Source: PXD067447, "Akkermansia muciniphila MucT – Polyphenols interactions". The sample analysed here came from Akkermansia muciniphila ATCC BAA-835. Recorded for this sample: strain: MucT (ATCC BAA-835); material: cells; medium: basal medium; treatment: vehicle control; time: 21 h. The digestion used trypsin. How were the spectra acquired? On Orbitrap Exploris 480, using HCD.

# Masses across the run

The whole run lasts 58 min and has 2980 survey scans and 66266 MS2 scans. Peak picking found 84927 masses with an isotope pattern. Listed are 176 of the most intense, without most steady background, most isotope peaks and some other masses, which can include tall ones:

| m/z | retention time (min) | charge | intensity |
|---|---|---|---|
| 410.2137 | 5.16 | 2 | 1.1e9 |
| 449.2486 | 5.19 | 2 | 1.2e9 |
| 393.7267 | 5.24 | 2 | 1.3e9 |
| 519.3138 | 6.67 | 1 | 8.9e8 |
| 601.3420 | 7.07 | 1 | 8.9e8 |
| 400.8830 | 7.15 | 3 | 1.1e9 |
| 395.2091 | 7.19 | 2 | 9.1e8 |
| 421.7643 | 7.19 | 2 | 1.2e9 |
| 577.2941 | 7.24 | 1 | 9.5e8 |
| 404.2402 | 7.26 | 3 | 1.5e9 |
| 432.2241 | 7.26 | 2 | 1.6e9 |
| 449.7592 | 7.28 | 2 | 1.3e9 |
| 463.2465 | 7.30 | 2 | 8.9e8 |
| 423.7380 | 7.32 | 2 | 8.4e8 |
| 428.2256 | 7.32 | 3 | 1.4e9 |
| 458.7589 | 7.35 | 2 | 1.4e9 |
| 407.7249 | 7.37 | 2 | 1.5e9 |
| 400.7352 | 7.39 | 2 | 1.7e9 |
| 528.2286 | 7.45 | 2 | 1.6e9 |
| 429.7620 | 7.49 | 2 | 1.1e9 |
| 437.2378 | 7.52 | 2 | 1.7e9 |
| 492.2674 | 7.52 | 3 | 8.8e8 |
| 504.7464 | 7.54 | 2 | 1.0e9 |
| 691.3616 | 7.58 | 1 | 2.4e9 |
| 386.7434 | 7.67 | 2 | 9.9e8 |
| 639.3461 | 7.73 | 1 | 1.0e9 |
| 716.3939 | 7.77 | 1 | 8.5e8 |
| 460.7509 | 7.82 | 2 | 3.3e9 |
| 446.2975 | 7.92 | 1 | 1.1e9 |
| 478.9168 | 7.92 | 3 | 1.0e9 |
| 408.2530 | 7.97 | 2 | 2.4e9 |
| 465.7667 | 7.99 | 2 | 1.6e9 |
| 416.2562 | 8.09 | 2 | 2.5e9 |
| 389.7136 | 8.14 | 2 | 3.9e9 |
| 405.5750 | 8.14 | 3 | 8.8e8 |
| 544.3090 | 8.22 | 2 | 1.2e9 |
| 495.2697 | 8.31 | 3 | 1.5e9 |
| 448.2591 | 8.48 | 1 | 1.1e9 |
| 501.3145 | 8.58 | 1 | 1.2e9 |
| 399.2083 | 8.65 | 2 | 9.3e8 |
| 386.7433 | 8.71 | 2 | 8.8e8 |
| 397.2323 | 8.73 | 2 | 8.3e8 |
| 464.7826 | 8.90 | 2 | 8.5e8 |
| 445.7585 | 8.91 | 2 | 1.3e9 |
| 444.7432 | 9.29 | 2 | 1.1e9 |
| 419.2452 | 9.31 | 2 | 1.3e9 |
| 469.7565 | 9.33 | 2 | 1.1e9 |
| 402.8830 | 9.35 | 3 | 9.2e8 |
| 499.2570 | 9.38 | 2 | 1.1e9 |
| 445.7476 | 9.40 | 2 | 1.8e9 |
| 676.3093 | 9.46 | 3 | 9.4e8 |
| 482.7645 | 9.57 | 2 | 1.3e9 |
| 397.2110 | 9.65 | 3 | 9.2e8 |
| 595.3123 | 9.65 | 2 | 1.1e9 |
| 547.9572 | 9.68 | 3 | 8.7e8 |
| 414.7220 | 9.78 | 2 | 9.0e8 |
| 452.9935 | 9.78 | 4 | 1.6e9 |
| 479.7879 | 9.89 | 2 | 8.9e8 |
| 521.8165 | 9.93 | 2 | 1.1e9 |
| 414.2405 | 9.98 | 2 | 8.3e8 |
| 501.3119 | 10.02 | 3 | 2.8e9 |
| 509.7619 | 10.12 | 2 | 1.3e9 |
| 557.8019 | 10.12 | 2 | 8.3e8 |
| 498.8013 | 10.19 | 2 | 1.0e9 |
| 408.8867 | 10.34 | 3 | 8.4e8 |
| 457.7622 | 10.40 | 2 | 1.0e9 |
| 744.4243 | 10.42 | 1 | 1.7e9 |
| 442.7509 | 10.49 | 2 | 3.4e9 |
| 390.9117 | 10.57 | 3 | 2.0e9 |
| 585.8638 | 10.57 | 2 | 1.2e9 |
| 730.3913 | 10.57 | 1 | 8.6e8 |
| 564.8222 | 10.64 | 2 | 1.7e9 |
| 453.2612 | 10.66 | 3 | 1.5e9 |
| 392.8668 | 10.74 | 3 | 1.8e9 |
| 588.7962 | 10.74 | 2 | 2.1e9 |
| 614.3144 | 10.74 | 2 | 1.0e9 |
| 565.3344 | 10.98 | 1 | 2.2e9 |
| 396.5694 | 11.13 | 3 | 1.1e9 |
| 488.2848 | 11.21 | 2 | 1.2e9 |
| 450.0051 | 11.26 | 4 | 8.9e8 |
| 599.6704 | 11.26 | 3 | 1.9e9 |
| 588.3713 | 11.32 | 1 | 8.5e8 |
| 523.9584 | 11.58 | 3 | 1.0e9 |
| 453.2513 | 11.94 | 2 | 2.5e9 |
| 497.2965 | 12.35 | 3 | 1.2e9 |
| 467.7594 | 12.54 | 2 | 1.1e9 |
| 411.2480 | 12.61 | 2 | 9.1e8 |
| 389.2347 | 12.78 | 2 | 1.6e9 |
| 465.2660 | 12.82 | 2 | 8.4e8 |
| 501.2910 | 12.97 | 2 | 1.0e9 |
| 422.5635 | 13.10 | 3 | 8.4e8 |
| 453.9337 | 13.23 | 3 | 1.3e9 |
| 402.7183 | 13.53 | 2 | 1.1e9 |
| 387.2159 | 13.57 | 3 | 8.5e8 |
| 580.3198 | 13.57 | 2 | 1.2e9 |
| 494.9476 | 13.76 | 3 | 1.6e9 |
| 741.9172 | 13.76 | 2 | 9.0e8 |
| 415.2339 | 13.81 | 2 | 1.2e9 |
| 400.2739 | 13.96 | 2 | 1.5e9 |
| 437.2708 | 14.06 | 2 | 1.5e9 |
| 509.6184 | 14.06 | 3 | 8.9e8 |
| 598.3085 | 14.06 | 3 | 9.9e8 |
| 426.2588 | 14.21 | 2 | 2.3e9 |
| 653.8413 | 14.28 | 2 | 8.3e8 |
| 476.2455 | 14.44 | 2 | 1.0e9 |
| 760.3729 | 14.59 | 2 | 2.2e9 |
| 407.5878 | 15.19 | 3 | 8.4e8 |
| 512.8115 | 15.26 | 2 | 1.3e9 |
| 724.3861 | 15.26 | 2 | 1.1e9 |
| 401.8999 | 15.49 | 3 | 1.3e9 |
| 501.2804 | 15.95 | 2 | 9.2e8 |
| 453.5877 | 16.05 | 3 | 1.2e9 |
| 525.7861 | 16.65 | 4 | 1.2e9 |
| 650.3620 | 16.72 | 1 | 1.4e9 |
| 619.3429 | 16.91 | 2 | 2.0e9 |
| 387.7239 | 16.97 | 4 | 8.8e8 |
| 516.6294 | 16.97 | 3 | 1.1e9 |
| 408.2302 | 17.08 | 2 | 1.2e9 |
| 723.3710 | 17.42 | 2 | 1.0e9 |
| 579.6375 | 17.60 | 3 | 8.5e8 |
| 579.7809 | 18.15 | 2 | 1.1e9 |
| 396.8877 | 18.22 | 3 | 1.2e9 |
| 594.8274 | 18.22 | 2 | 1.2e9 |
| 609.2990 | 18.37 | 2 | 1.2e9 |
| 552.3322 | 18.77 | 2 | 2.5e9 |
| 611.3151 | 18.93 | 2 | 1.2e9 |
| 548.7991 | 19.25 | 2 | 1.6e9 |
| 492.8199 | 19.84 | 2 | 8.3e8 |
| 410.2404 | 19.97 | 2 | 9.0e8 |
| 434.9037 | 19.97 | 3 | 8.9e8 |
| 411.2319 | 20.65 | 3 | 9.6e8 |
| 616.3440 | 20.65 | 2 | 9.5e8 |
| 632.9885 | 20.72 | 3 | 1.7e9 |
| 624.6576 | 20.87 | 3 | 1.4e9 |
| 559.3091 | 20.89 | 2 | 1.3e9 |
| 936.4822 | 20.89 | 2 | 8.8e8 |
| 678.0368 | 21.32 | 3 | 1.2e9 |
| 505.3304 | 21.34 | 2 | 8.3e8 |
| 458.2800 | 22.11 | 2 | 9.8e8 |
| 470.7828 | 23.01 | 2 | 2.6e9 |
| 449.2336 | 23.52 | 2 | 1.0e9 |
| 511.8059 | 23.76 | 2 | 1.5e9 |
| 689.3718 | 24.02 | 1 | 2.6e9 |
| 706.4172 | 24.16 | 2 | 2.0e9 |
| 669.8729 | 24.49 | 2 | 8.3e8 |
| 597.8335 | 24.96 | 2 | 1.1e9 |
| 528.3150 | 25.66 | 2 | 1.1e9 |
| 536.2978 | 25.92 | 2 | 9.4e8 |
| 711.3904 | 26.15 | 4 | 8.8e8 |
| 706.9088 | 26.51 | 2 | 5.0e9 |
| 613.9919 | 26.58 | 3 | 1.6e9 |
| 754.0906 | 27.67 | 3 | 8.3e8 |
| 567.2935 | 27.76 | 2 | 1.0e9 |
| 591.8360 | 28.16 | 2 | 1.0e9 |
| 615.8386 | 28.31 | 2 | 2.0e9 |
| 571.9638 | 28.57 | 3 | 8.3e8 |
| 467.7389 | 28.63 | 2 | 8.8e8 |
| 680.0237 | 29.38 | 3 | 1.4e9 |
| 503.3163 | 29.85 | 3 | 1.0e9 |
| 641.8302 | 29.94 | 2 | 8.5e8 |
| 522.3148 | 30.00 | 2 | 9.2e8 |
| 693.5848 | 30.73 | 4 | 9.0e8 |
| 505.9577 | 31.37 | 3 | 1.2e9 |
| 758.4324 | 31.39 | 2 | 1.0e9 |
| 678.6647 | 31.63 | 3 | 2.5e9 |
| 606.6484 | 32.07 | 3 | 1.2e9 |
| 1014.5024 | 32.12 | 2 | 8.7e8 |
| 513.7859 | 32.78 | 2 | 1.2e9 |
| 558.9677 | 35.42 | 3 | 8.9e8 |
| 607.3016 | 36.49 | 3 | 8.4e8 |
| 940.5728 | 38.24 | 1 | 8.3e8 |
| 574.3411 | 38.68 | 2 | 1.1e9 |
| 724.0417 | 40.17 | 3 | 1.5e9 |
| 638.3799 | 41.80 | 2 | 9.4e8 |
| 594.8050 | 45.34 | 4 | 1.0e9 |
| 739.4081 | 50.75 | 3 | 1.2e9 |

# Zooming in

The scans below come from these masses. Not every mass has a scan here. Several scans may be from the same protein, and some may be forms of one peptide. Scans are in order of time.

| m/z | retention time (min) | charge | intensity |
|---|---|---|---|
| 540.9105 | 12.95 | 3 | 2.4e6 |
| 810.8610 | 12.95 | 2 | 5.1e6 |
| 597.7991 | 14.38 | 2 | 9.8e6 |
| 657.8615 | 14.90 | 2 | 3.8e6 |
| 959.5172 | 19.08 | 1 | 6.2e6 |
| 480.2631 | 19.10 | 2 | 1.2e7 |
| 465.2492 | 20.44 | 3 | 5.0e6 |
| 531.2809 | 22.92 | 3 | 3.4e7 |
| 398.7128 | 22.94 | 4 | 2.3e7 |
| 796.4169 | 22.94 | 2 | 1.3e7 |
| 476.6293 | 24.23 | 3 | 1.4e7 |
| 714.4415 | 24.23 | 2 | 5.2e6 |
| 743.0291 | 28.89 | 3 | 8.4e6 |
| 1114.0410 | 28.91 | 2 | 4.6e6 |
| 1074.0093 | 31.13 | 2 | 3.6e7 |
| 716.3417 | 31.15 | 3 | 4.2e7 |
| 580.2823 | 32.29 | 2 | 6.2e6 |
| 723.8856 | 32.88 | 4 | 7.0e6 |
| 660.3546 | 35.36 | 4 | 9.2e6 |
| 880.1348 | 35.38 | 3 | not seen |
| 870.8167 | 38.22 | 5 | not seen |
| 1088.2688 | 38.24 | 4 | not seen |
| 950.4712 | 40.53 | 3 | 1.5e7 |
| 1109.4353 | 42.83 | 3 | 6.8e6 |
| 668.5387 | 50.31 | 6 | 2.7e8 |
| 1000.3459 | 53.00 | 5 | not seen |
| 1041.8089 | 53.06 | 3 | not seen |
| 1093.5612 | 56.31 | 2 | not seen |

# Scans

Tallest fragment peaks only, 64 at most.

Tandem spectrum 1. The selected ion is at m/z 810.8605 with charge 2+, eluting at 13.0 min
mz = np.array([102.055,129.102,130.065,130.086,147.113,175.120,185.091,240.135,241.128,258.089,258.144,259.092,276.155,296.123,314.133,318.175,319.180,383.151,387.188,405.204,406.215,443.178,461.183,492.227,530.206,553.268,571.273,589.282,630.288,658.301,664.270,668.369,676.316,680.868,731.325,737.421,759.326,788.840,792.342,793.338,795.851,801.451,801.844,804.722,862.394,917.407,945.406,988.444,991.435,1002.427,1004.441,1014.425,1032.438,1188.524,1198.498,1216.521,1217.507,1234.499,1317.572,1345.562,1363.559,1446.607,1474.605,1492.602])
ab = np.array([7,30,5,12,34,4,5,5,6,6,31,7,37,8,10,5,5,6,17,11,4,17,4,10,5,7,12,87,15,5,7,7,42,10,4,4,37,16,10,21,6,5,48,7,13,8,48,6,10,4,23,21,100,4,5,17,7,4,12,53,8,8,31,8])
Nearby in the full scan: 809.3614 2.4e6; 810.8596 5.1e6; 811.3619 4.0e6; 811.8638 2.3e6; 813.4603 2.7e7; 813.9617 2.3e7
Ion assignments: immonium E at 102.055, y1-H2O at 129.102, y1-NH3 at 130.086, y1 at 147.113, int(SP) at 185.091, b2-NH3 at 241.128, y2-H2O at 258.144, int(EE) at 259.092, y2 at 276.155, int(PSE-H2O) at 296.123, int(PSE) at 314.133, y3-H2O at 387.188, int(PSEE) at 443.178, y4 at 492.227, y5-H2O at 571.273, y5 at 589.282, b5 at 630.288, y6-H2O at 658.301, y6 at 676.316, b6 at 759.326, y7 at 862.394, a7 at 917.407, b7 at 945.406, y8 at 991.435, a8 at 1004.441, b8-H2O at 1014.425, b8 at 1032.438, a10 at 1188.524, b10 at 1216.521, a11 at 1317.572, b11 at 1345.562, y11 at 1363.559, a12 at 1446.607, b12 at 1474.605
Candidates, best first:
* TRENEEWSPSEEK	confident, 99%
Source protein: 30S ribosomal protein S1 (Amuc_0247, B2UME1)

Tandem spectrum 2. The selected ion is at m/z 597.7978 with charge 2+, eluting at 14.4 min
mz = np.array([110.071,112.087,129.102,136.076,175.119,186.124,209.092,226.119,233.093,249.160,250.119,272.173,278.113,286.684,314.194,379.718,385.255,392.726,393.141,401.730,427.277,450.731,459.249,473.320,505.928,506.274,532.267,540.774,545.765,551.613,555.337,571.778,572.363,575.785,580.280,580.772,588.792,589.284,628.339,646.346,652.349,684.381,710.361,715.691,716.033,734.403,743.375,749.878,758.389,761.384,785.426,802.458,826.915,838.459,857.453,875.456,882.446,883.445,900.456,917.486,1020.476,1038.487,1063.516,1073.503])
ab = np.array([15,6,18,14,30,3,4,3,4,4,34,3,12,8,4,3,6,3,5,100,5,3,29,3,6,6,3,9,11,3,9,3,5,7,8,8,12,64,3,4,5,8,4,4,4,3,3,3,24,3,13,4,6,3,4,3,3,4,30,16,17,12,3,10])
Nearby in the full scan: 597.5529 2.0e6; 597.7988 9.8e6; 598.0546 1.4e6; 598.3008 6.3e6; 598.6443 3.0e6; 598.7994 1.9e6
Ion assignments: immonium R-NH3 at 112.087, immonium Y at 136.076, y1 at 175.119, a2 at 250.119, b2 at 278.113, y4 2+ at 286.684, y2-NH3 at 314.194, y6-H2O 2+ at 392.726, b3 at 393.141, y6 2+ at 401.730, y3-NH3 at 427.277, y7-NH3 2+ at 450.731, y7 2+ at 459.249, y8-NH3 2+ at 532.267, y8 2+ at 540.774, y4-NH3 at 555.337, y4 at 572.363, parent-H2O 2+ at 588.792, parent-NH3 2+ at 589.284, y5-NH3 at 684.381, y6-NH3 at 785.426, y6 at 802.458, y7-NH3 at 900.456, y7 at 917.486, b8 at 1020.476, y8-NH3 at 1063.516
Candidates, best first:
* NYDTEQLRR	confident, 99%
Source protein: 30S ribosomal protein S1 (Amuc_0247, B2UME1)

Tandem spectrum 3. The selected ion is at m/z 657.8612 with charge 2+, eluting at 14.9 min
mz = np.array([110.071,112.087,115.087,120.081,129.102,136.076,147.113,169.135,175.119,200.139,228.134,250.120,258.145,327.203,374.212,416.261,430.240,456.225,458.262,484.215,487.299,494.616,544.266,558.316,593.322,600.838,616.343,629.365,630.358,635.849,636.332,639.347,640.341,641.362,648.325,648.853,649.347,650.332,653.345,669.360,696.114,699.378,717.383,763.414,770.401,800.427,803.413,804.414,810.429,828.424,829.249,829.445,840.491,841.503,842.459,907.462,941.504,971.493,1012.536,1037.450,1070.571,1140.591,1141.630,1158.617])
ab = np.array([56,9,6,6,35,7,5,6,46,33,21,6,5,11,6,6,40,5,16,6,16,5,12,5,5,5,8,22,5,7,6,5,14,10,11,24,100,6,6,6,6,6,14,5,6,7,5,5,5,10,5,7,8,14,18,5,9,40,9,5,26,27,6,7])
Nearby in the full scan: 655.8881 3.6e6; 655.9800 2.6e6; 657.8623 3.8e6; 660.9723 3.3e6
Ion assignments: immonium R-NH3 at 112.087, y1 at 175.119, a2 at 200.139, b2 at 228.134, b3 at 327.203, y3 at 374.212, y7 2+ at 430.240, y4 at 487.299, y10 2+ at 600.838, y5 at 616.343, parent-H2O 2+ at 648.853, parent-NH3 2+ at 649.347, b6 at 699.378, a7 at 800.427, b7 at 828.424, b8 at 941.504, y8-NH3 at 971.493, b9 at 1012.536, y9-NH3 at 1070.571, b10 at 1140.591
Candidates, best first:
* NLVESRELAQR	confident, 99%
Source protein: Hemolysin A (Amuc_1825, B2UN32)

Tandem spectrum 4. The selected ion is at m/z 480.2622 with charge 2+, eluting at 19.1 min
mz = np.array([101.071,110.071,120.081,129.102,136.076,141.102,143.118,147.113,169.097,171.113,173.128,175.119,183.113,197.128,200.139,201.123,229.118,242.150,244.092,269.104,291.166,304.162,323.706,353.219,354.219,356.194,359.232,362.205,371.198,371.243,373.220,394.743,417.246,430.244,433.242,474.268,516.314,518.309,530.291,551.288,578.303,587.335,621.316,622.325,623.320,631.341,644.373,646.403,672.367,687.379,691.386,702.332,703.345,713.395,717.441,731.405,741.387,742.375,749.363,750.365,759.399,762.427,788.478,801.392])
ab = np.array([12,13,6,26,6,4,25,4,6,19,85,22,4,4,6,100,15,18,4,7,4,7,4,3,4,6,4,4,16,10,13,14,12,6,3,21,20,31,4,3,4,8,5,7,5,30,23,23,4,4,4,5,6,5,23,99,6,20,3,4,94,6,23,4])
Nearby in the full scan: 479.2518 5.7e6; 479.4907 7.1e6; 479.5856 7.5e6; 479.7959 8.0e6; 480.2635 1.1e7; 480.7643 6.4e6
Ion assignments: immonium Q at 101.071, a2 at 173.128, y1 at 175.119, b2-H2O at 183.113, b2 at 201.123, int(QD) at 244.092, y2 at 304.162, y6-H2O 2+ at 371.198, y3 at 417.246, y4 at 516.314, y5 at 631.341, y6-H2O at 741.387, y6-NH3 at 742.375, y6 at 759.399
Candidates, best first:
* TVQDVLER	confident, 98%
Source protein: tRNA pseudouridine synthase A (truA, B2UNB6)
Probable co-eluting peptide: MHPAIAIDGPAASGK/3 at m/z 479.25, with y1 at 147.113, b2 at 269.104, y3 at 291.166, y4 at 362.205, y5 at 433.242, y6 at 530.291, b6 at 621.316

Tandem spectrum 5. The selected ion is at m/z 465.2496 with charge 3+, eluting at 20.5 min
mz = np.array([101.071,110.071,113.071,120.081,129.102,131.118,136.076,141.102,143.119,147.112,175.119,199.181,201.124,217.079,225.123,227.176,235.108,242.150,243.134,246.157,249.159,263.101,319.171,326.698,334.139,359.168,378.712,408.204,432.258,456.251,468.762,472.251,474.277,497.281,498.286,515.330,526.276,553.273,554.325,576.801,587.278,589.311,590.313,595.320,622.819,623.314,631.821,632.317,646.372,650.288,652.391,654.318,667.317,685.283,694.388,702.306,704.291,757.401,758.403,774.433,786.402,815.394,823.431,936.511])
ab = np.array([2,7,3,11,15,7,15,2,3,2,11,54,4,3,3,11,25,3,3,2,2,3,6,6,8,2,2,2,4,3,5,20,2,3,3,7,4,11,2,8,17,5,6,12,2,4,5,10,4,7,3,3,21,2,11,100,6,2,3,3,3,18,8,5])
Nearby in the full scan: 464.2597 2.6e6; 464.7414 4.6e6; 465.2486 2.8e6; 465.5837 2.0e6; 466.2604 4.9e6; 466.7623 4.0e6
Ion assignments: immonium Q at 101.071, immonium Y at 136.076, y1 at 175.119, b2-NH3 at 225.123, b2 at 242.150, y3 at 432.258, y7 2+ at 468.762, y8 2+ at 526.276, y9 2+ at 576.801, y4 at 595.320, y10-H2O 2+ at 631.821, y10-NH3 2+ at 632.317, y5 at 694.388, y6 at 823.431, y7 at 936.511
Candidates, best first:
* LQTDLEVYKER	confident, 99%
Source protein: Miro domain protein (Amuc_1762, B2UMM4)

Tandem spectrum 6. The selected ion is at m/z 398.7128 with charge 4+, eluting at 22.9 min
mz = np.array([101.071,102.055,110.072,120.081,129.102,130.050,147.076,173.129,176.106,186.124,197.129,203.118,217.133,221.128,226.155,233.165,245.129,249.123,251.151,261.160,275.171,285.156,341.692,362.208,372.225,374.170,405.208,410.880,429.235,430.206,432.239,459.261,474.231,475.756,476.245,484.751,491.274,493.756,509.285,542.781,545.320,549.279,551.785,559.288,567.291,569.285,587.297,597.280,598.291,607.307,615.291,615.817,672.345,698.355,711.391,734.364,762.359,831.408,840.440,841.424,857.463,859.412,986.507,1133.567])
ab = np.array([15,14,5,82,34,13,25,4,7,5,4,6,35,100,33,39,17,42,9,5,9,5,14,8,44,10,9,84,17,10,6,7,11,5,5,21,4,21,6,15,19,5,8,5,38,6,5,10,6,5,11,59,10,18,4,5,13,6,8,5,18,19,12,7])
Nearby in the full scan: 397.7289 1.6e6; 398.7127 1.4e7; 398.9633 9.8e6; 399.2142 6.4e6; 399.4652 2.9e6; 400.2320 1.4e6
Ion assignments: immonium Q at 101.071, immonium E at 102.055, immonium H at 110.072, immonium F at 120.081, y1-NH3 at 130.050, y1 at 147.076, int(GK) at 186.124, int(PF-CO) at 217.133, a2 at 221.128, int(PK) at 226.155, int(FI-CO) at 233.165, int(PF) at 245.129, b2 at 249.123, int(FI) at 261.160, y2 at 275.171, b3 at 362.208, y3 at 372.225, int(PFE) at 374.170, y10 3+ at 410.880, y7 2+ at 429.235, b4 at 459.261, y8-H2O 2+ at 484.751, y8 2+ at 493.756, int(PFEGK) at 559.288, y9 2+ at 567.291, y10-NH3 2+ at 607.307, y10 2+ at 615.817, y5 at 672.345, y7-NH3 at 840.440, y7 at 857.463, y8 at 986.507, y9 at 1133.567
Candidates, best first:
* TFIPFEGKHYPKQ	confident, 98%
Source protein: Uncharacterized protein (CXU09_07505, A0AAP8NLQ7)

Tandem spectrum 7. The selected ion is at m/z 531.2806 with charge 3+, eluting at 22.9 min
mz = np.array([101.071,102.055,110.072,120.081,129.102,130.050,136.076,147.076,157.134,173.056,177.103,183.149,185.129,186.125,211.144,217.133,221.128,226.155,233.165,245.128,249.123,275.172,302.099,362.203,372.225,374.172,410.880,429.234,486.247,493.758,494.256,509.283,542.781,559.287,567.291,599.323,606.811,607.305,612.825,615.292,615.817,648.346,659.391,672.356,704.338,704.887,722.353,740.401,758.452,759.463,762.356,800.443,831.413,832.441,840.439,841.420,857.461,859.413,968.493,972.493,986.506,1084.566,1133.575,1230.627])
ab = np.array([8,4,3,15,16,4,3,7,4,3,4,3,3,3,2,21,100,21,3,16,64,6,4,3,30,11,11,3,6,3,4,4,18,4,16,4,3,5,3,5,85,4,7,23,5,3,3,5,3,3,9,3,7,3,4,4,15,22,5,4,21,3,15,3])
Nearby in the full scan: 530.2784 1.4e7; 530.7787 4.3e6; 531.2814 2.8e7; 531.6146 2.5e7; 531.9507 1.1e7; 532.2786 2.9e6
Same neutral mass as scan 6, at another charge and at about the same time. Shared peaks include that scan's y7, y7 2+, y8, y8 2+, y9, y9 2+, y10 2+ and y10 3+.
Ion assignments: immonium Q at 101.071, immonium E at 102.055, immonium H at 110.072, immonium F at 120.081, y1-NH3 at 130.050, immonium Y at 136.076, y1 at 147.076, int(IP-CO) at 183.149, int(GK) at 186.125, int(IP) at 211.144, int(PF-CO) at 217.133, a2 at 221.128, int(PK) at 226.155, int(PF) at 245.128, b2 at 249.123, y2 at 275.172, b3 at 362.203, y3 at 372.225, int(PFE) at 374.172, y10 3+ at 410.880, y7 2+ at 429.234, int(GKHY) at 486.247, y8 2+ at 493.758, int(PFEGK) at 559.287, y9 2+ at 567.291, y10-H2O 2+ at 606.811, y10-NH3 2+ at 607.305, y10 2+ at 615.817, y6 at 800.443, y7-NH3 at 840.439, y7 at 857.461, y8-H2O at 968.493, y8 at 986.506, y9 at 1133.575, y10 at 1230.627
Candidates, best first:
* TFIPFEGKHYPKQ	confident, 98%
Source protein: Uncharacterized protein (CXU09_07505, A0AAP8NLQ7)

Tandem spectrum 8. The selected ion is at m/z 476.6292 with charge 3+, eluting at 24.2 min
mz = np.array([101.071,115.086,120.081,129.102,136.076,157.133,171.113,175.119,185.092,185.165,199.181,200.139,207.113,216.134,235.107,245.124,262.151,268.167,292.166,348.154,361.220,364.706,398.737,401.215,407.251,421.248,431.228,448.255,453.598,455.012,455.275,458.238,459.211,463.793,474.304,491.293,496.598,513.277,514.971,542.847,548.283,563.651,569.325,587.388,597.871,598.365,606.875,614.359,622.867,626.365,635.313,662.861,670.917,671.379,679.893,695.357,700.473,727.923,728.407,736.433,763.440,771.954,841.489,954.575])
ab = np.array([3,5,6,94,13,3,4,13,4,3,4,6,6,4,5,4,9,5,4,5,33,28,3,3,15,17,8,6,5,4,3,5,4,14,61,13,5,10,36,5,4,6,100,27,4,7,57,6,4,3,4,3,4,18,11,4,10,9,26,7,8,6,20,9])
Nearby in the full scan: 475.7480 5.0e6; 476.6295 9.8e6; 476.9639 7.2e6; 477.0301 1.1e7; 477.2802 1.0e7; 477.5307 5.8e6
Ion assignments: immonium Q at 101.071, y1 at 175.119, b2 at 216.134, y2-NH3 at 245.124, y2 at 262.151, y3 at 361.220, b6 2+ at 364.706, b7 2+ at 421.248, y4 at 474.304, int(QRLD) at 513.277, y9 2+ at 542.847, y5 at 587.388, y10-H2O 2+ at 597.871, y10-NH3 2+ at 598.365, y10 2+ at 606.875, y11 2+ at 670.917, y6 at 700.473, b6 at 728.407, b7 at 841.489, b8 at 954.575
Candidates, best first:
* SKQRLDILLVSR	confident, 99%
Source protein: Hemolysin A (Amuc_1825, B2UN32)

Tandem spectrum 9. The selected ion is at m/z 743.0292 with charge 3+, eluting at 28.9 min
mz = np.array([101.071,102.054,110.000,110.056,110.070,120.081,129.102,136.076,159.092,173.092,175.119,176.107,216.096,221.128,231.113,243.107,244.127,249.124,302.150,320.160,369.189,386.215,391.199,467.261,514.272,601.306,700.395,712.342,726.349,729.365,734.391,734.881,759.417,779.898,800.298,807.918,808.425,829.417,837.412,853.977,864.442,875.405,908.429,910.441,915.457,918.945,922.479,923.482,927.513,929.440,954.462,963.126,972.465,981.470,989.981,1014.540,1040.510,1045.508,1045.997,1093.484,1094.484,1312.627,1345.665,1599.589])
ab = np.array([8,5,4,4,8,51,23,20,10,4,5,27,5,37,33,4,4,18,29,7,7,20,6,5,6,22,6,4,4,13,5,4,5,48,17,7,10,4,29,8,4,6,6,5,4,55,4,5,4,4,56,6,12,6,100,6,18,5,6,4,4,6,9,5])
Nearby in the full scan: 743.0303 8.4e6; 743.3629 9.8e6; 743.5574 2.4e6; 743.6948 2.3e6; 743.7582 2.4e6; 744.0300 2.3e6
Ion assignments: immonium Q at 101.071, immonium F at 120.081, immonium Y at 136.076, immonium W at 159.092, int(TA) at 173.092, y1 at 175.119, int(QS) at 216.096, a2 at 221.128, b2-H2O at 231.113, int(TAA) at 244.127, b2 at 249.124, b3-H2O at 302.150, b3 at 320.160, y4-NH3 at 369.189, y4 at 386.215, b4 at 391.199, y5 at 514.272, y6 at 601.306, y7-NH3 at 712.342, y7 at 729.365, y14 2+ at 779.898, y15 2+ at 837.412, y16 2+ at 918.945, y17 2+ at 954.462, y9 at 972.465, y18-NH3 2+ at 981.470, y18 2+ at 989.981, y19 2+ at 1040.510, b12 at 1312.627, y12 at 1345.665
Candidates, best first:
* FTAAYDGRPYLGWQSQPGGR	confident, 99%
Source protein: tRNA pseudouridine synthase A (truA, B2UNB6)

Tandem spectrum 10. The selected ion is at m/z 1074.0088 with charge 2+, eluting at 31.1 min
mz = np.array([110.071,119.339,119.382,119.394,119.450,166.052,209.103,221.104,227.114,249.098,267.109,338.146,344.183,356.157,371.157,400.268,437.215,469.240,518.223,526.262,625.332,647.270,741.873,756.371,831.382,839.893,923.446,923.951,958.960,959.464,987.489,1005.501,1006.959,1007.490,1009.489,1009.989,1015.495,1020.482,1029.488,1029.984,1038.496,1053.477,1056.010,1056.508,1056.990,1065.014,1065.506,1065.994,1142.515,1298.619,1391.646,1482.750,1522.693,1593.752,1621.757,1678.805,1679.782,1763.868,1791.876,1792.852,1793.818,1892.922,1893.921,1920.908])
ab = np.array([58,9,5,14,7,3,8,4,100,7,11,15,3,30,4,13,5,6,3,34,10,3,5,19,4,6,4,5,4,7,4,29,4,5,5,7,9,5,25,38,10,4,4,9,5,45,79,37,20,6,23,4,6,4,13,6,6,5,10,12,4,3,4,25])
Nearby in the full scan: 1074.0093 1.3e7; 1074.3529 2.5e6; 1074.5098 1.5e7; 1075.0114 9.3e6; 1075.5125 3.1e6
Ion assignments: immonium H at 110.071, y2-H2O at 209.103, y2 at 227.114, int(EH-H2O) at 249.098, int(EH) at 267.109, y3-H2O at 338.146, y3 at 356.157, b4-H2O at 371.157, int(GLEH) at 437.215, y4 at 469.240, b5-H2O at 518.223, y5 at 526.262, y6 at 625.332, b6-H2O at 647.270, y14 2+ at 741.873, y7 at 756.371, b8-H2O at 831.382, b16 2+ at 839.893, y17 2+ at 923.446, y17 2+ iso1 at 923.951, y18 2+ at 958.960, y18 2+ iso1 at 959.464, b9-H2O at 987.489, b9 at 1005.501, y19 2+ at 1009.489, y19 2+ iso1 at 1009.989, b19-H2O 2+ at 1020.482, b19 2+ at 1029.488, b19 2+ iso1 at 1029.984, parent-H2O 2+ at 1065.014, parent-NH3 2+ at 1065.506, y11 at 1142.515, y12 at 1298.619, b13 at 1391.646, y14 at 1482.750, b14 at 1522.693, a15 at 1593.752, b15 at 1621.757, a17 at 1763.868, b17 at 1791.876, a18 at 1892.922, a18 iso1 at 1893.921, b18 at 1920.908
Candidates, best first:
* ETASFEALRPSSDMVGLEHA	confident, 99%
Source protein: 30S ribosomal protein S1 (Amuc_0247, B2UME1)

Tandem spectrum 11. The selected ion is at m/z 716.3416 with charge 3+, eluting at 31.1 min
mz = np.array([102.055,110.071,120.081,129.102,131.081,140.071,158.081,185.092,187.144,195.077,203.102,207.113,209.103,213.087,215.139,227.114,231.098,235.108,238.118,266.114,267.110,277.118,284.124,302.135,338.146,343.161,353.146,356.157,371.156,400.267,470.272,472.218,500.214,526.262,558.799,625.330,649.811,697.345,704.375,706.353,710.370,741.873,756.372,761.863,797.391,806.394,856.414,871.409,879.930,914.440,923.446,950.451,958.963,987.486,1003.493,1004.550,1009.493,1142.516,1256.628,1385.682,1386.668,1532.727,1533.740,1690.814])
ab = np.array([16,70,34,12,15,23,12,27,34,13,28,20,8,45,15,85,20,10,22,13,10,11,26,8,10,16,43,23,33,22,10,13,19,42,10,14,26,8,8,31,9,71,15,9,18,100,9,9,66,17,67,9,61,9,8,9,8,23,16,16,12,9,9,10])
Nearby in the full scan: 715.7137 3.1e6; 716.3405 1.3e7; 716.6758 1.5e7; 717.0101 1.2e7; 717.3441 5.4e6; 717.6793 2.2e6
The same neutral mass as scan 10, at another charge and at about the same time. Shared peaks include that scan's y5, y6, y7, y11, y14 2+, y17 2+, y18 2+ and y19 2+.
Ion assignments: a1 at 102.055, immonium H at 110.071, immonium F at 120.081, int(PS) at 185.092, a2 at 203.102, int(SF-CO) at 207.113, y2-H2O at 209.103, b2-H2O at 213.087, y2 at 227.114, b2 at 231.098, int(SF) at 235.108, int(EH) at 267.110, int(FE) at 277.118, b3-H2O at 284.124, b3 at 302.135, y3-H2O at 338.146, y3 at 356.157, b4-H2O at 371.156, int(EALR) at 470.272, y5 at 526.262, y6 at 625.330, y12 2+ at 649.811, y13-H2O 2+ at 697.345, y13 2+ at 706.353, y14 2+ at 741.873, y7 at 756.372, y15-H2O 2+ at 797.391, y15 2+ at 806.394, y16 2+ at 879.930, y17-H2O 2+ at 914.440, y17 2+ at 923.446, y18-NH3 2+ at 950.451, y18 2+ at 958.963, b9-H2O at 987.486, y19 2+ at 1009.493, y11 at 1142.516
Candidates, best first:
* ETASFEALRPSSDMVGLEHA	confident, 99%
Source protein: 30S ribosomal protein S1 (Amuc_0247, B2UME1)

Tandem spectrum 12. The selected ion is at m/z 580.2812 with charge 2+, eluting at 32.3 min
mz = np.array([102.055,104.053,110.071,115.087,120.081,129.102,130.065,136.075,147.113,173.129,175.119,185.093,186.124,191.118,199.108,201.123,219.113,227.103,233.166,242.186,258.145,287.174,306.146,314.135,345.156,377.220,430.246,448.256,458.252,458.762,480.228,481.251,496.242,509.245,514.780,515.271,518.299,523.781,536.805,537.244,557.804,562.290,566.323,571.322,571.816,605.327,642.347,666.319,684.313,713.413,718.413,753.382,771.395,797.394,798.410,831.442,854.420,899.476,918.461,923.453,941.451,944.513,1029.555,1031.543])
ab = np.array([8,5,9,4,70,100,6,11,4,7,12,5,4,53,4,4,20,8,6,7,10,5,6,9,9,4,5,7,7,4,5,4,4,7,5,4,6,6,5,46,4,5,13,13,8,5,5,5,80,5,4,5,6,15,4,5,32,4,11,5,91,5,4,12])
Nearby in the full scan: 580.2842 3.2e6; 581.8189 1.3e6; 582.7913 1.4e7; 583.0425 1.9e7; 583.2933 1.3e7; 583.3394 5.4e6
Ion assignments: immonium F at 120.081, y1 at 175.119, a2 at 191.118, b2 at 219.113, int(SGL) at 258.145, b3 at 306.146, b4-H2O at 345.156, y4 at 480.228, y5 at 537.244, y6 at 684.313, y7 at 797.394, y8 at 854.420, y9 at 941.451
Candidates, best first:
* AFSGLFGTTCR	confident, 99%
Source protein: tRNA pseudouridine synthase A (truA, B2UNB6)

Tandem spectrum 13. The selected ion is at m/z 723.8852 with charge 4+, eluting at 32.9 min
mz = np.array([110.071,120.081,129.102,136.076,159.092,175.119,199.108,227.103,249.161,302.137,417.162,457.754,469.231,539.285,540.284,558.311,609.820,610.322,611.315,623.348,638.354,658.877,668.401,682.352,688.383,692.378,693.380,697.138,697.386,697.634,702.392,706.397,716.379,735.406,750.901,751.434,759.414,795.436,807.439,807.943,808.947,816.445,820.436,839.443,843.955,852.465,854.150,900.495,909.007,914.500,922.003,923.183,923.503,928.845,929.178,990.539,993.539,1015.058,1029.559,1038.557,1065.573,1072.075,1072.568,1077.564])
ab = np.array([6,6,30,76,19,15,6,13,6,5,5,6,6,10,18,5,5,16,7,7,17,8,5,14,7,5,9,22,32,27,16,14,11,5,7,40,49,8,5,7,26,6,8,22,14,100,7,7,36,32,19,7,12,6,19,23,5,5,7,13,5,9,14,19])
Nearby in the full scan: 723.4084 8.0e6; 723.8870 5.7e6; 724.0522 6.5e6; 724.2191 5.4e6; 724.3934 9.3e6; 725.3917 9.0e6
Ion assignments: -
Candidates, best first: none found

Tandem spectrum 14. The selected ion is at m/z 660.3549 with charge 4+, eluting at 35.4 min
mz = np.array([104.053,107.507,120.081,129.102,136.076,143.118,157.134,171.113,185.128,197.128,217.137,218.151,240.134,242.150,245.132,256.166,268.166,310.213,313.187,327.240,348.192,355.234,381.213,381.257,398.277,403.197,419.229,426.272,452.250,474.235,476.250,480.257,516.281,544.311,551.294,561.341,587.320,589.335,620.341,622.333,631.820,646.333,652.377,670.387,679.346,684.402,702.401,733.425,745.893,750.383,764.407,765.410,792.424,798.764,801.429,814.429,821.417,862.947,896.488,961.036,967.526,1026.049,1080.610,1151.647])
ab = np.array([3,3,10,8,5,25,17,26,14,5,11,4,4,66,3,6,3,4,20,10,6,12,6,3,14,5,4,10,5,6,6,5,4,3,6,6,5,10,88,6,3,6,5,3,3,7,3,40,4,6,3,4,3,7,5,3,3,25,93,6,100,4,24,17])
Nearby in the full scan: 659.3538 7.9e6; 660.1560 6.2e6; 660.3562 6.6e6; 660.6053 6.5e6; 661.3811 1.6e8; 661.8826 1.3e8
Ion assignments: immonium M at 104.053, immonium F at 120.081, a2 at 217.137, b2 at 245.132, int(VIP) at 310.213, b4 at 403.197, y4 at 480.257, y5 at 551.294, b17 3+ at 587.320, y6 at 622.333, y15 2+ at 745.893, y8 at 764.407, y24 3+ at 798.764, b8 at 801.429, y16 2+ at 814.429, y17 2+ at 862.947, b9-H2O at 896.488, y20 2+ at 1026.049
Candidates, best first:
* MLTGGKNVIPHAVRDVADAAAAFSAR	probable, 90%
Source protein: Miro domain protein (Amuc_1762, B2UMM4)

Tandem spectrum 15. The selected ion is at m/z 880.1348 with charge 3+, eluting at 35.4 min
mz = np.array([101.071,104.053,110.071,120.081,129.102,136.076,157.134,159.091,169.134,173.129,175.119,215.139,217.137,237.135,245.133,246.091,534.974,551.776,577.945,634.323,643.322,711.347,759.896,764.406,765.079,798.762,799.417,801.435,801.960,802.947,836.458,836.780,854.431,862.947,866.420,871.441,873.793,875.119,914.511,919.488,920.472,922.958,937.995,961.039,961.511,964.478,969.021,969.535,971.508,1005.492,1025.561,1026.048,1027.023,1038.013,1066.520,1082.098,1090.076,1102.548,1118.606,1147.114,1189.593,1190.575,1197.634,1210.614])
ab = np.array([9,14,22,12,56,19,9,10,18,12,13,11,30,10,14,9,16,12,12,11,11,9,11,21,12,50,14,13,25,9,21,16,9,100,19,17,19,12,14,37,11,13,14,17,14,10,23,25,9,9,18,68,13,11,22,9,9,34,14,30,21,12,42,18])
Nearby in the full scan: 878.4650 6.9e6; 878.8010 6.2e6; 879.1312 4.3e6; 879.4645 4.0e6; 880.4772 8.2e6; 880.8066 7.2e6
Same neutral mass as scan 14, in a different charge state and at about the same time. Recurring here: that scan's b2, b8, y8, y17 2+, y20 2+ and y24 3+.
Ion assignments: immonium M at 104.053, immonium H at 110.071, immonium F at 120.081, y1 at 175.119, int(LT) at 215.139, a2 at 217.137, b2 at 245.133, y8 at 764.406, y23 3+ at 765.079, y24 3+ at 798.762, b8 at 801.435, b16-NH3 2+ at 836.458, y17-NH3 2+ at 854.431, y17 2+ at 862.947, b9 at 914.511, y18 2+ at 919.488, b18 2+ at 937.995, y19 2+ at 969.021, y20 2+ at 1026.048, y21 2+ at 1090.076, y22 2+ at 1118.606, y23 2+ at 1147.114, y24 2+ at 1197.634
Candidates, best first:
* MLTGGKNVIPHAVRDVADAAAAFSAR	probable, 90%
Source protein: Miro domain protein (Amuc_1762, B2UMM4)

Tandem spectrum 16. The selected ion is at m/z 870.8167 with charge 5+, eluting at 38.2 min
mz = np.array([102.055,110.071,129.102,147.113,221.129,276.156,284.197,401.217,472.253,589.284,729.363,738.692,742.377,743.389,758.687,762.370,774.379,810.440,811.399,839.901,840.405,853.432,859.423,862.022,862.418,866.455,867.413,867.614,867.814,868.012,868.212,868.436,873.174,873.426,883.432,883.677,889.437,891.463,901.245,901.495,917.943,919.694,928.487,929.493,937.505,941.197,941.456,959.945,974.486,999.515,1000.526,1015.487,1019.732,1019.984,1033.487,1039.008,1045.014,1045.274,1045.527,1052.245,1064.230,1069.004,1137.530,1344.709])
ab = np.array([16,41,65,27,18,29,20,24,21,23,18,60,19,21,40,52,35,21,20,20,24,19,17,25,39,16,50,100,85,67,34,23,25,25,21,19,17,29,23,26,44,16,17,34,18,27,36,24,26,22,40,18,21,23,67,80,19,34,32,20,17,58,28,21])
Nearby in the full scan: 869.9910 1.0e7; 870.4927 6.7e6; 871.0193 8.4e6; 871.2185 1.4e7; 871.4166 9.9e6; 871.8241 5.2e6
Compared with scan 1, this peptide measures about 2729.34 Da heavier. The peaks in common include that scan's y1, y2 and y5.
Ion assignments: immonium E at 102.055, immonium H at 110.071, y1-H2O at 129.102, y1 at 147.113, y2 at 276.156, y5 at 589.284, b20 3+ at 738.692, y19 3+ at 758.687, b21 3+ at 762.370, b14 2+ at 774.379, b22 3+ at 811.399, b15 2+ at 839.901, b15 2+ iso1 at 840.405, parent-NH3 5+ at 867.413, parent-NH3 5+ iso1 at 867.614, parent-NH3 5+ iso2 at 867.814, parent-NH3 5+ iso3 at 868.012, b16 2+ at 889.437, b17 2+ at 917.943, y16 2+ at 959.945, b18 2+ at 974.486, y17 2+ at 1033.487, b19 2+ at 1039.008, y18 2+ at 1069.004, y19 2+ at 1137.530
Candidates, best first:
* RETASFEALRPSSDMVGLEHAFNLATRENEEWSPSEEK	probable, 90%
Source protein: 30S ribosomal protein S1 (Amuc_0247, B2UME1)
Probable co-eluting peptide: GILLTEIASVNGVAPER/2 at m/z 869.99, with b3 at 284.197, y3 at 401.217, y4 at 472.253, y9 at 928.487

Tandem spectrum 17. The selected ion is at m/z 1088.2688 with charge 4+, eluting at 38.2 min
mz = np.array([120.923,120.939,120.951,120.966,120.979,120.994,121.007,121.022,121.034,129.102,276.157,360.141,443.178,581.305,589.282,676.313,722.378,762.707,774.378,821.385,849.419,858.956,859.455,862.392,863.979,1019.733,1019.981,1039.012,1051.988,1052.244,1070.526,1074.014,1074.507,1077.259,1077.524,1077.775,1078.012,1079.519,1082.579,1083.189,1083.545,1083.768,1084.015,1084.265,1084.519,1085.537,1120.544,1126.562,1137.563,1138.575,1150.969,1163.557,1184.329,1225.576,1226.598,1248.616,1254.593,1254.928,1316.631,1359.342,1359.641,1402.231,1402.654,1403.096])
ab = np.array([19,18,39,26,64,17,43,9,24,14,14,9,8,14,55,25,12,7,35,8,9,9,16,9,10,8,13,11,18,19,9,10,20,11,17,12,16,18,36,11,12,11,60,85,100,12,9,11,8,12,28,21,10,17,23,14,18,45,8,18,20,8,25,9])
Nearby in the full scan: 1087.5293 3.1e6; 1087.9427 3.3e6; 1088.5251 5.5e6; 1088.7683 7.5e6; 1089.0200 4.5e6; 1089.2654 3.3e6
Same neutral mass as scan 16, in a different charge state and at about the same time. Recurring here: that scan's b14 2+, b19 2+, y2 and y5.
Ion assignments: y1-H2O at 129.102, y2 at 276.157, int(PSEE) at 443.178, b10 2+ at 581.305, y5 at 589.282, y6 at 676.313, b14 2+ at 774.378, b7 at 821.385, b23 3+ at 849.419, y7 at 862.392, b19 2+ at 1039.012, b29 3+ at 1077.524, parent-H2O 4+ at 1083.768, parent-NH3 4+ at 1084.015, parent-NH3 4+ iso1 at 1084.265, parent-NH3 4+ iso2 at 1084.519, b30 3+ at 1120.544, b31 3+ at 1163.557, b32 3+ at 1225.576, b33 3+ at 1254.593, b33 3+ iso1 at 1254.928
Candidates, best first:
* RETASFEALRPSSDMVGLEHAFNLATRENEEWSPSEEK	probable, 90%
Source protein: 30S ribosomal protein S1 (Amuc_0247, B2UME1)

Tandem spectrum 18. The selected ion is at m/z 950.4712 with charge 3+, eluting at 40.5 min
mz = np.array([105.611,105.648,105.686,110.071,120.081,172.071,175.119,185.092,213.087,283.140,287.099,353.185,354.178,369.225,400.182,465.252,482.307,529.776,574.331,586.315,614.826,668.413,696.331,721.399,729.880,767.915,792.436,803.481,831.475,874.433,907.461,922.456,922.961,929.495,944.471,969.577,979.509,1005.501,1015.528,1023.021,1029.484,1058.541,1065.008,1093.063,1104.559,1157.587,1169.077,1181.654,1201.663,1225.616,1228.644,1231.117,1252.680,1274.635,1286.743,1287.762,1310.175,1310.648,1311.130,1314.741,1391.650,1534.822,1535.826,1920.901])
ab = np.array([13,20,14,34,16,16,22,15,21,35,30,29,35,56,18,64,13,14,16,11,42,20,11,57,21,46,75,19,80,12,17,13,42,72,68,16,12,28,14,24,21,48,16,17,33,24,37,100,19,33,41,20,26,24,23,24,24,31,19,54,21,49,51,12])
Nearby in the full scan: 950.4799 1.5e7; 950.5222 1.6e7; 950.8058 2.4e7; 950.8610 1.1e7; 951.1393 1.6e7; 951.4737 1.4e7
Against scan 10, the neutral mass is about 702.39 Da heavier. Recurring here: scan 10's b9, b13, b18 and b19 2+. Shifted by that mass, divided by the ion's charge: that scan's y2 to 929.495 (y8 here), y3 to 1058.541 (y9 here), y5 to 1228.644 (y11 here), y14 2+ to 1093.063 (y20 2+ here), y17 2+ to 1274.635 (y23 2+ here).
Ion assignments: immonium H at 110.071, immonium F at 120.081, y1 at 175.119, int(PS) at 185.092, b2-H2O at 213.087, y8 2+ at 465.252, y9 2+ at 529.776, y5 at 574.331, y10 2+ at 586.315, y11 2+ at 614.826, b13 2+ at 696.331, y6 at 721.399, y13 2+ at 729.880, y7 at 792.436, y16 2+ at 874.433, y25 3+ at 907.461, y17 2+ at 922.961, y8 at 929.495, parent-H2O 3+ at 944.471, b9 at 1005.501, b19 2+ at 1029.484, y9 at 1058.541, b20 2+ at 1065.008, y20 2+ at 1093.063, y21 2+ at 1157.587, y11 at 1228.644, y22 2+ at 1231.117, y23 2+ at 1274.635, b13 at 1391.650, b18 at 1920.901
Candidates, best first:
* ETASFEALRPSSDMVGLEHAFNLATR	confident, 99%
Source protein: 30S ribosomal protein S1 (Amuc_0247, B2UME1)
Probable co-eluting peptide: LRDVFSIPSVSLPGQAPDTTVSVLPPR/3 at m/z 950.19, with y3 at 369.225, y4 at 482.307, y6 at 668.413, b7 at 831.475, y9 at 969.577, y11 at 1181.654, b11 at 1201.663, b12 at 1314.741, y15 at 1534.822

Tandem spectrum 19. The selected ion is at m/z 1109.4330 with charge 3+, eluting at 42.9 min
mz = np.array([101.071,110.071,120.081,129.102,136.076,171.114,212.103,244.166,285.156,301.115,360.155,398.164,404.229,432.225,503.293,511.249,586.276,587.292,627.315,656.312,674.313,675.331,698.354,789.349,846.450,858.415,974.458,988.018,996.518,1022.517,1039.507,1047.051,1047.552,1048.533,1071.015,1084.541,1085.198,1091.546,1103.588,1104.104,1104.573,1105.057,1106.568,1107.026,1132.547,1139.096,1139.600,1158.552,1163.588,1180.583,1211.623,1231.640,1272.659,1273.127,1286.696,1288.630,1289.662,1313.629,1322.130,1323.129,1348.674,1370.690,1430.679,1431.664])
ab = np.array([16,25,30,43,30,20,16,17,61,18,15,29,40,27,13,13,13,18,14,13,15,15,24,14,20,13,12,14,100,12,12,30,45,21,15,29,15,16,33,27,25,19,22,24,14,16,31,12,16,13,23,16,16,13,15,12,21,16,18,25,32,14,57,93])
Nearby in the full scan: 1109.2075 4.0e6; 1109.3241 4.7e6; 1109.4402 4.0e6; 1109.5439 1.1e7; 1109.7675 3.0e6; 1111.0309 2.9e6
Ion assignments: -
Candidates, best first: not identified

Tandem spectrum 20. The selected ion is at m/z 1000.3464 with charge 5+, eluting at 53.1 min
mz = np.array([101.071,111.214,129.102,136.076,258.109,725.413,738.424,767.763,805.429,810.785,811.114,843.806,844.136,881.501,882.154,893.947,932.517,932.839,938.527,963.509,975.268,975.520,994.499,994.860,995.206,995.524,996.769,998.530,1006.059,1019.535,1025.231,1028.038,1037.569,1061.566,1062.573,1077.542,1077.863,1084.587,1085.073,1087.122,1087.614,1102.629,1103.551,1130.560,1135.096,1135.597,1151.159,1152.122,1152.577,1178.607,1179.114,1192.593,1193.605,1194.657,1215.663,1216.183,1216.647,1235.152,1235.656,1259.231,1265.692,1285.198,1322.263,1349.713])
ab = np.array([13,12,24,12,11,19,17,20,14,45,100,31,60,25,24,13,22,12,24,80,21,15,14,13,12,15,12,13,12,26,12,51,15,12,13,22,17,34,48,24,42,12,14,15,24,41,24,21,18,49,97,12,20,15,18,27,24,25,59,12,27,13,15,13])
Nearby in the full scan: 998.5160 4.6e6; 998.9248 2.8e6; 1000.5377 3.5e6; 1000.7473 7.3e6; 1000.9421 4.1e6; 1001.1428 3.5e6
Ion assignments: -
Candidates, best first: none found

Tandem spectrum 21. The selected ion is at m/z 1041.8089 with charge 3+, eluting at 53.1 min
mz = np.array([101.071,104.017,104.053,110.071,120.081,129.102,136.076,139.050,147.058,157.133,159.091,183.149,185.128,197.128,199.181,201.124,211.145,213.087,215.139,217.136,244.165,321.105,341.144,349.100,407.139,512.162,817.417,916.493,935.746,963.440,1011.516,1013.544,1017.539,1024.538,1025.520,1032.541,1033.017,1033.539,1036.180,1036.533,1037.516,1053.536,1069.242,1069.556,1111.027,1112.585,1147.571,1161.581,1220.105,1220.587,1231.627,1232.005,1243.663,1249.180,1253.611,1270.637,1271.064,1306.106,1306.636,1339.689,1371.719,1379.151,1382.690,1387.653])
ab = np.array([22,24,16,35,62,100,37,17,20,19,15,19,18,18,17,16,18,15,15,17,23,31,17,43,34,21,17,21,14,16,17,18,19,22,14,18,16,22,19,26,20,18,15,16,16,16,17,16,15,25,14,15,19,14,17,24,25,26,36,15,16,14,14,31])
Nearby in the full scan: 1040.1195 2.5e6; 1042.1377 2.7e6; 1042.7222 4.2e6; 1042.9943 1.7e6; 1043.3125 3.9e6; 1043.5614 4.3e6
Ion assignments: -
Candidates, best first: no reliable match

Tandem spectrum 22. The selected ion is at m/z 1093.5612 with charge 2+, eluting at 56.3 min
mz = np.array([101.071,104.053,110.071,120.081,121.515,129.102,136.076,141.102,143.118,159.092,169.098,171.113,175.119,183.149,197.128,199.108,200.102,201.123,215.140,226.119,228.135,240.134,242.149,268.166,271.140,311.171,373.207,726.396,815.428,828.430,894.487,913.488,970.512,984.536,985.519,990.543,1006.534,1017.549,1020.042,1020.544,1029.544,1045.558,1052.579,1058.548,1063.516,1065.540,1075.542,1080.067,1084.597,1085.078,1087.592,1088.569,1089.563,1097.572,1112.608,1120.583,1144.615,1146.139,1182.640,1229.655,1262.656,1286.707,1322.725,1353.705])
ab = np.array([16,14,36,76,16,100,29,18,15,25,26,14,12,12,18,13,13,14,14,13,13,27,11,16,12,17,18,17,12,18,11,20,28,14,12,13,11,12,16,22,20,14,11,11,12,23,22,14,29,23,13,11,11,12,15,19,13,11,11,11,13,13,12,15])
Ion assignments: -
Candidates, best first: none found

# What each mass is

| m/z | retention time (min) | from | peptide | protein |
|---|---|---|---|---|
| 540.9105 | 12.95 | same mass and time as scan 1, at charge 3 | TRENEEWSPSEEK | 30S ribosomal protein S1 (B2UME1) |
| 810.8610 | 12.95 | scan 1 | TRENEEWSPSEEK | 30S ribosomal protein S1 (B2UME1) |
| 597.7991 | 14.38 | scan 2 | NYDTEQLRR | 30S ribosomal protein S1 (B2UME1) |
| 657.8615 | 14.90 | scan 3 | NLVESRELAQR | Hemolysin A (B2UN32) |
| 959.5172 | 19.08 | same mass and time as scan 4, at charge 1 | TVQDVLER | truA |
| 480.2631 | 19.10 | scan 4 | TVQDVLER | truA |
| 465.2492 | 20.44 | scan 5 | LQTDLEVYKER | Miro domain protein (B2UMM4) |
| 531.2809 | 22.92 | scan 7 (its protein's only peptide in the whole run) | TFIPFEGKHYPKQ | Uncharacterized protein (A0AAP8NLQ7) (rests on one peptide) |
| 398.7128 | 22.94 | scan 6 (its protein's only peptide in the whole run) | TFIPFEGKHYPKQ | Uncharacterized protein (A0AAP8NLQ7) (rests on one peptide) |
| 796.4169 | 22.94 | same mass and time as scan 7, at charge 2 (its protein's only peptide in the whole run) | TFIPFEGKHYPKQ | Uncharacterized protein (A0AAP8NLQ7) (rests on one peptide) |
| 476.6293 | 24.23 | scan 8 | SKQRLDILLVSR | Hemolysin A (B2UN32) |
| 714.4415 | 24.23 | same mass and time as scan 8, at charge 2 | SKQRLDILLVSR | Hemolysin A (B2UN32) |
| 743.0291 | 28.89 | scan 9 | FTAAYDGRPYLGWQSQPGGR | truA |
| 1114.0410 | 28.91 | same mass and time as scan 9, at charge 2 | FTAAYDGRPYLGWQSQPGGR | truA |
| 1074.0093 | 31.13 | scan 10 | ETASFEALRPSSDMVGLEHA | 30S ribosomal protein S1 (B2UME1) |
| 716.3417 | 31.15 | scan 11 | ETASFEALRPSSDMVGLEHA | 30S ribosomal protein S1 (B2UME1) |
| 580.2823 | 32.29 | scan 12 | AFSGLFGTTCR | truA |
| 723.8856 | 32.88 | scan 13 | unknown | - |
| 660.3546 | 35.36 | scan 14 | MLTGGKNVIPHAVRDVADAAAAFSAR | Miro domain protein (B2UMM4) |
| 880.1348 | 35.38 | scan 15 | MLTGGKNVIPHAVRDVADAAAAFSAR | Miro domain protein (B2UMM4) |
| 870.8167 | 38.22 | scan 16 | RETASFEALRPSSDMVGLEHAFNLATRENEEWSPSEEK | 30S ribosomal protein S1 (B2UME1) |
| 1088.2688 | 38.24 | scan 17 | RETASFEALRPSSDMVGLEHAFNLATRENEEWSPSEEK | 30S ribosomal protein S1 (B2UME1) |
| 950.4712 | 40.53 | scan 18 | ETASFEALRPSSDMVGLEHAFNLATR | 30S ribosomal protein S1 (B2UME1) |
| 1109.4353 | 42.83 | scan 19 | unknown | - |
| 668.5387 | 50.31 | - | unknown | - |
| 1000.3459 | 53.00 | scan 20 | unknown | - |
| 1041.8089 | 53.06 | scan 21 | unknown | - |
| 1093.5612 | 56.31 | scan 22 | unknown | - |

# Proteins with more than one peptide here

- Scans 1, 2, 10, 11, 16, 17 and 18: 5 peptides of 30S ribosomal protein S1 (Amuc_0247, B2UME1). These scans cover residues 517-562 of its 562 residues.
- Scans 3 and 8: 2 peptides of Hemolysin A (Amuc_1825, B2UN32). These scans cover residues 2-24 of its 242 residues.
- Scans 4, 9 and 12: 3 peptides of tRNA pseudouridine synthase A (truA, B2UNB6). These scans cover residues 6-44 of its 265 residues.
- Scans 5, 14 and 15: 2 peptides of Miro domain protein (Amuc_1762, B2UMM4). These scans cover residues 1-26 and 390-400 of its 555 residues.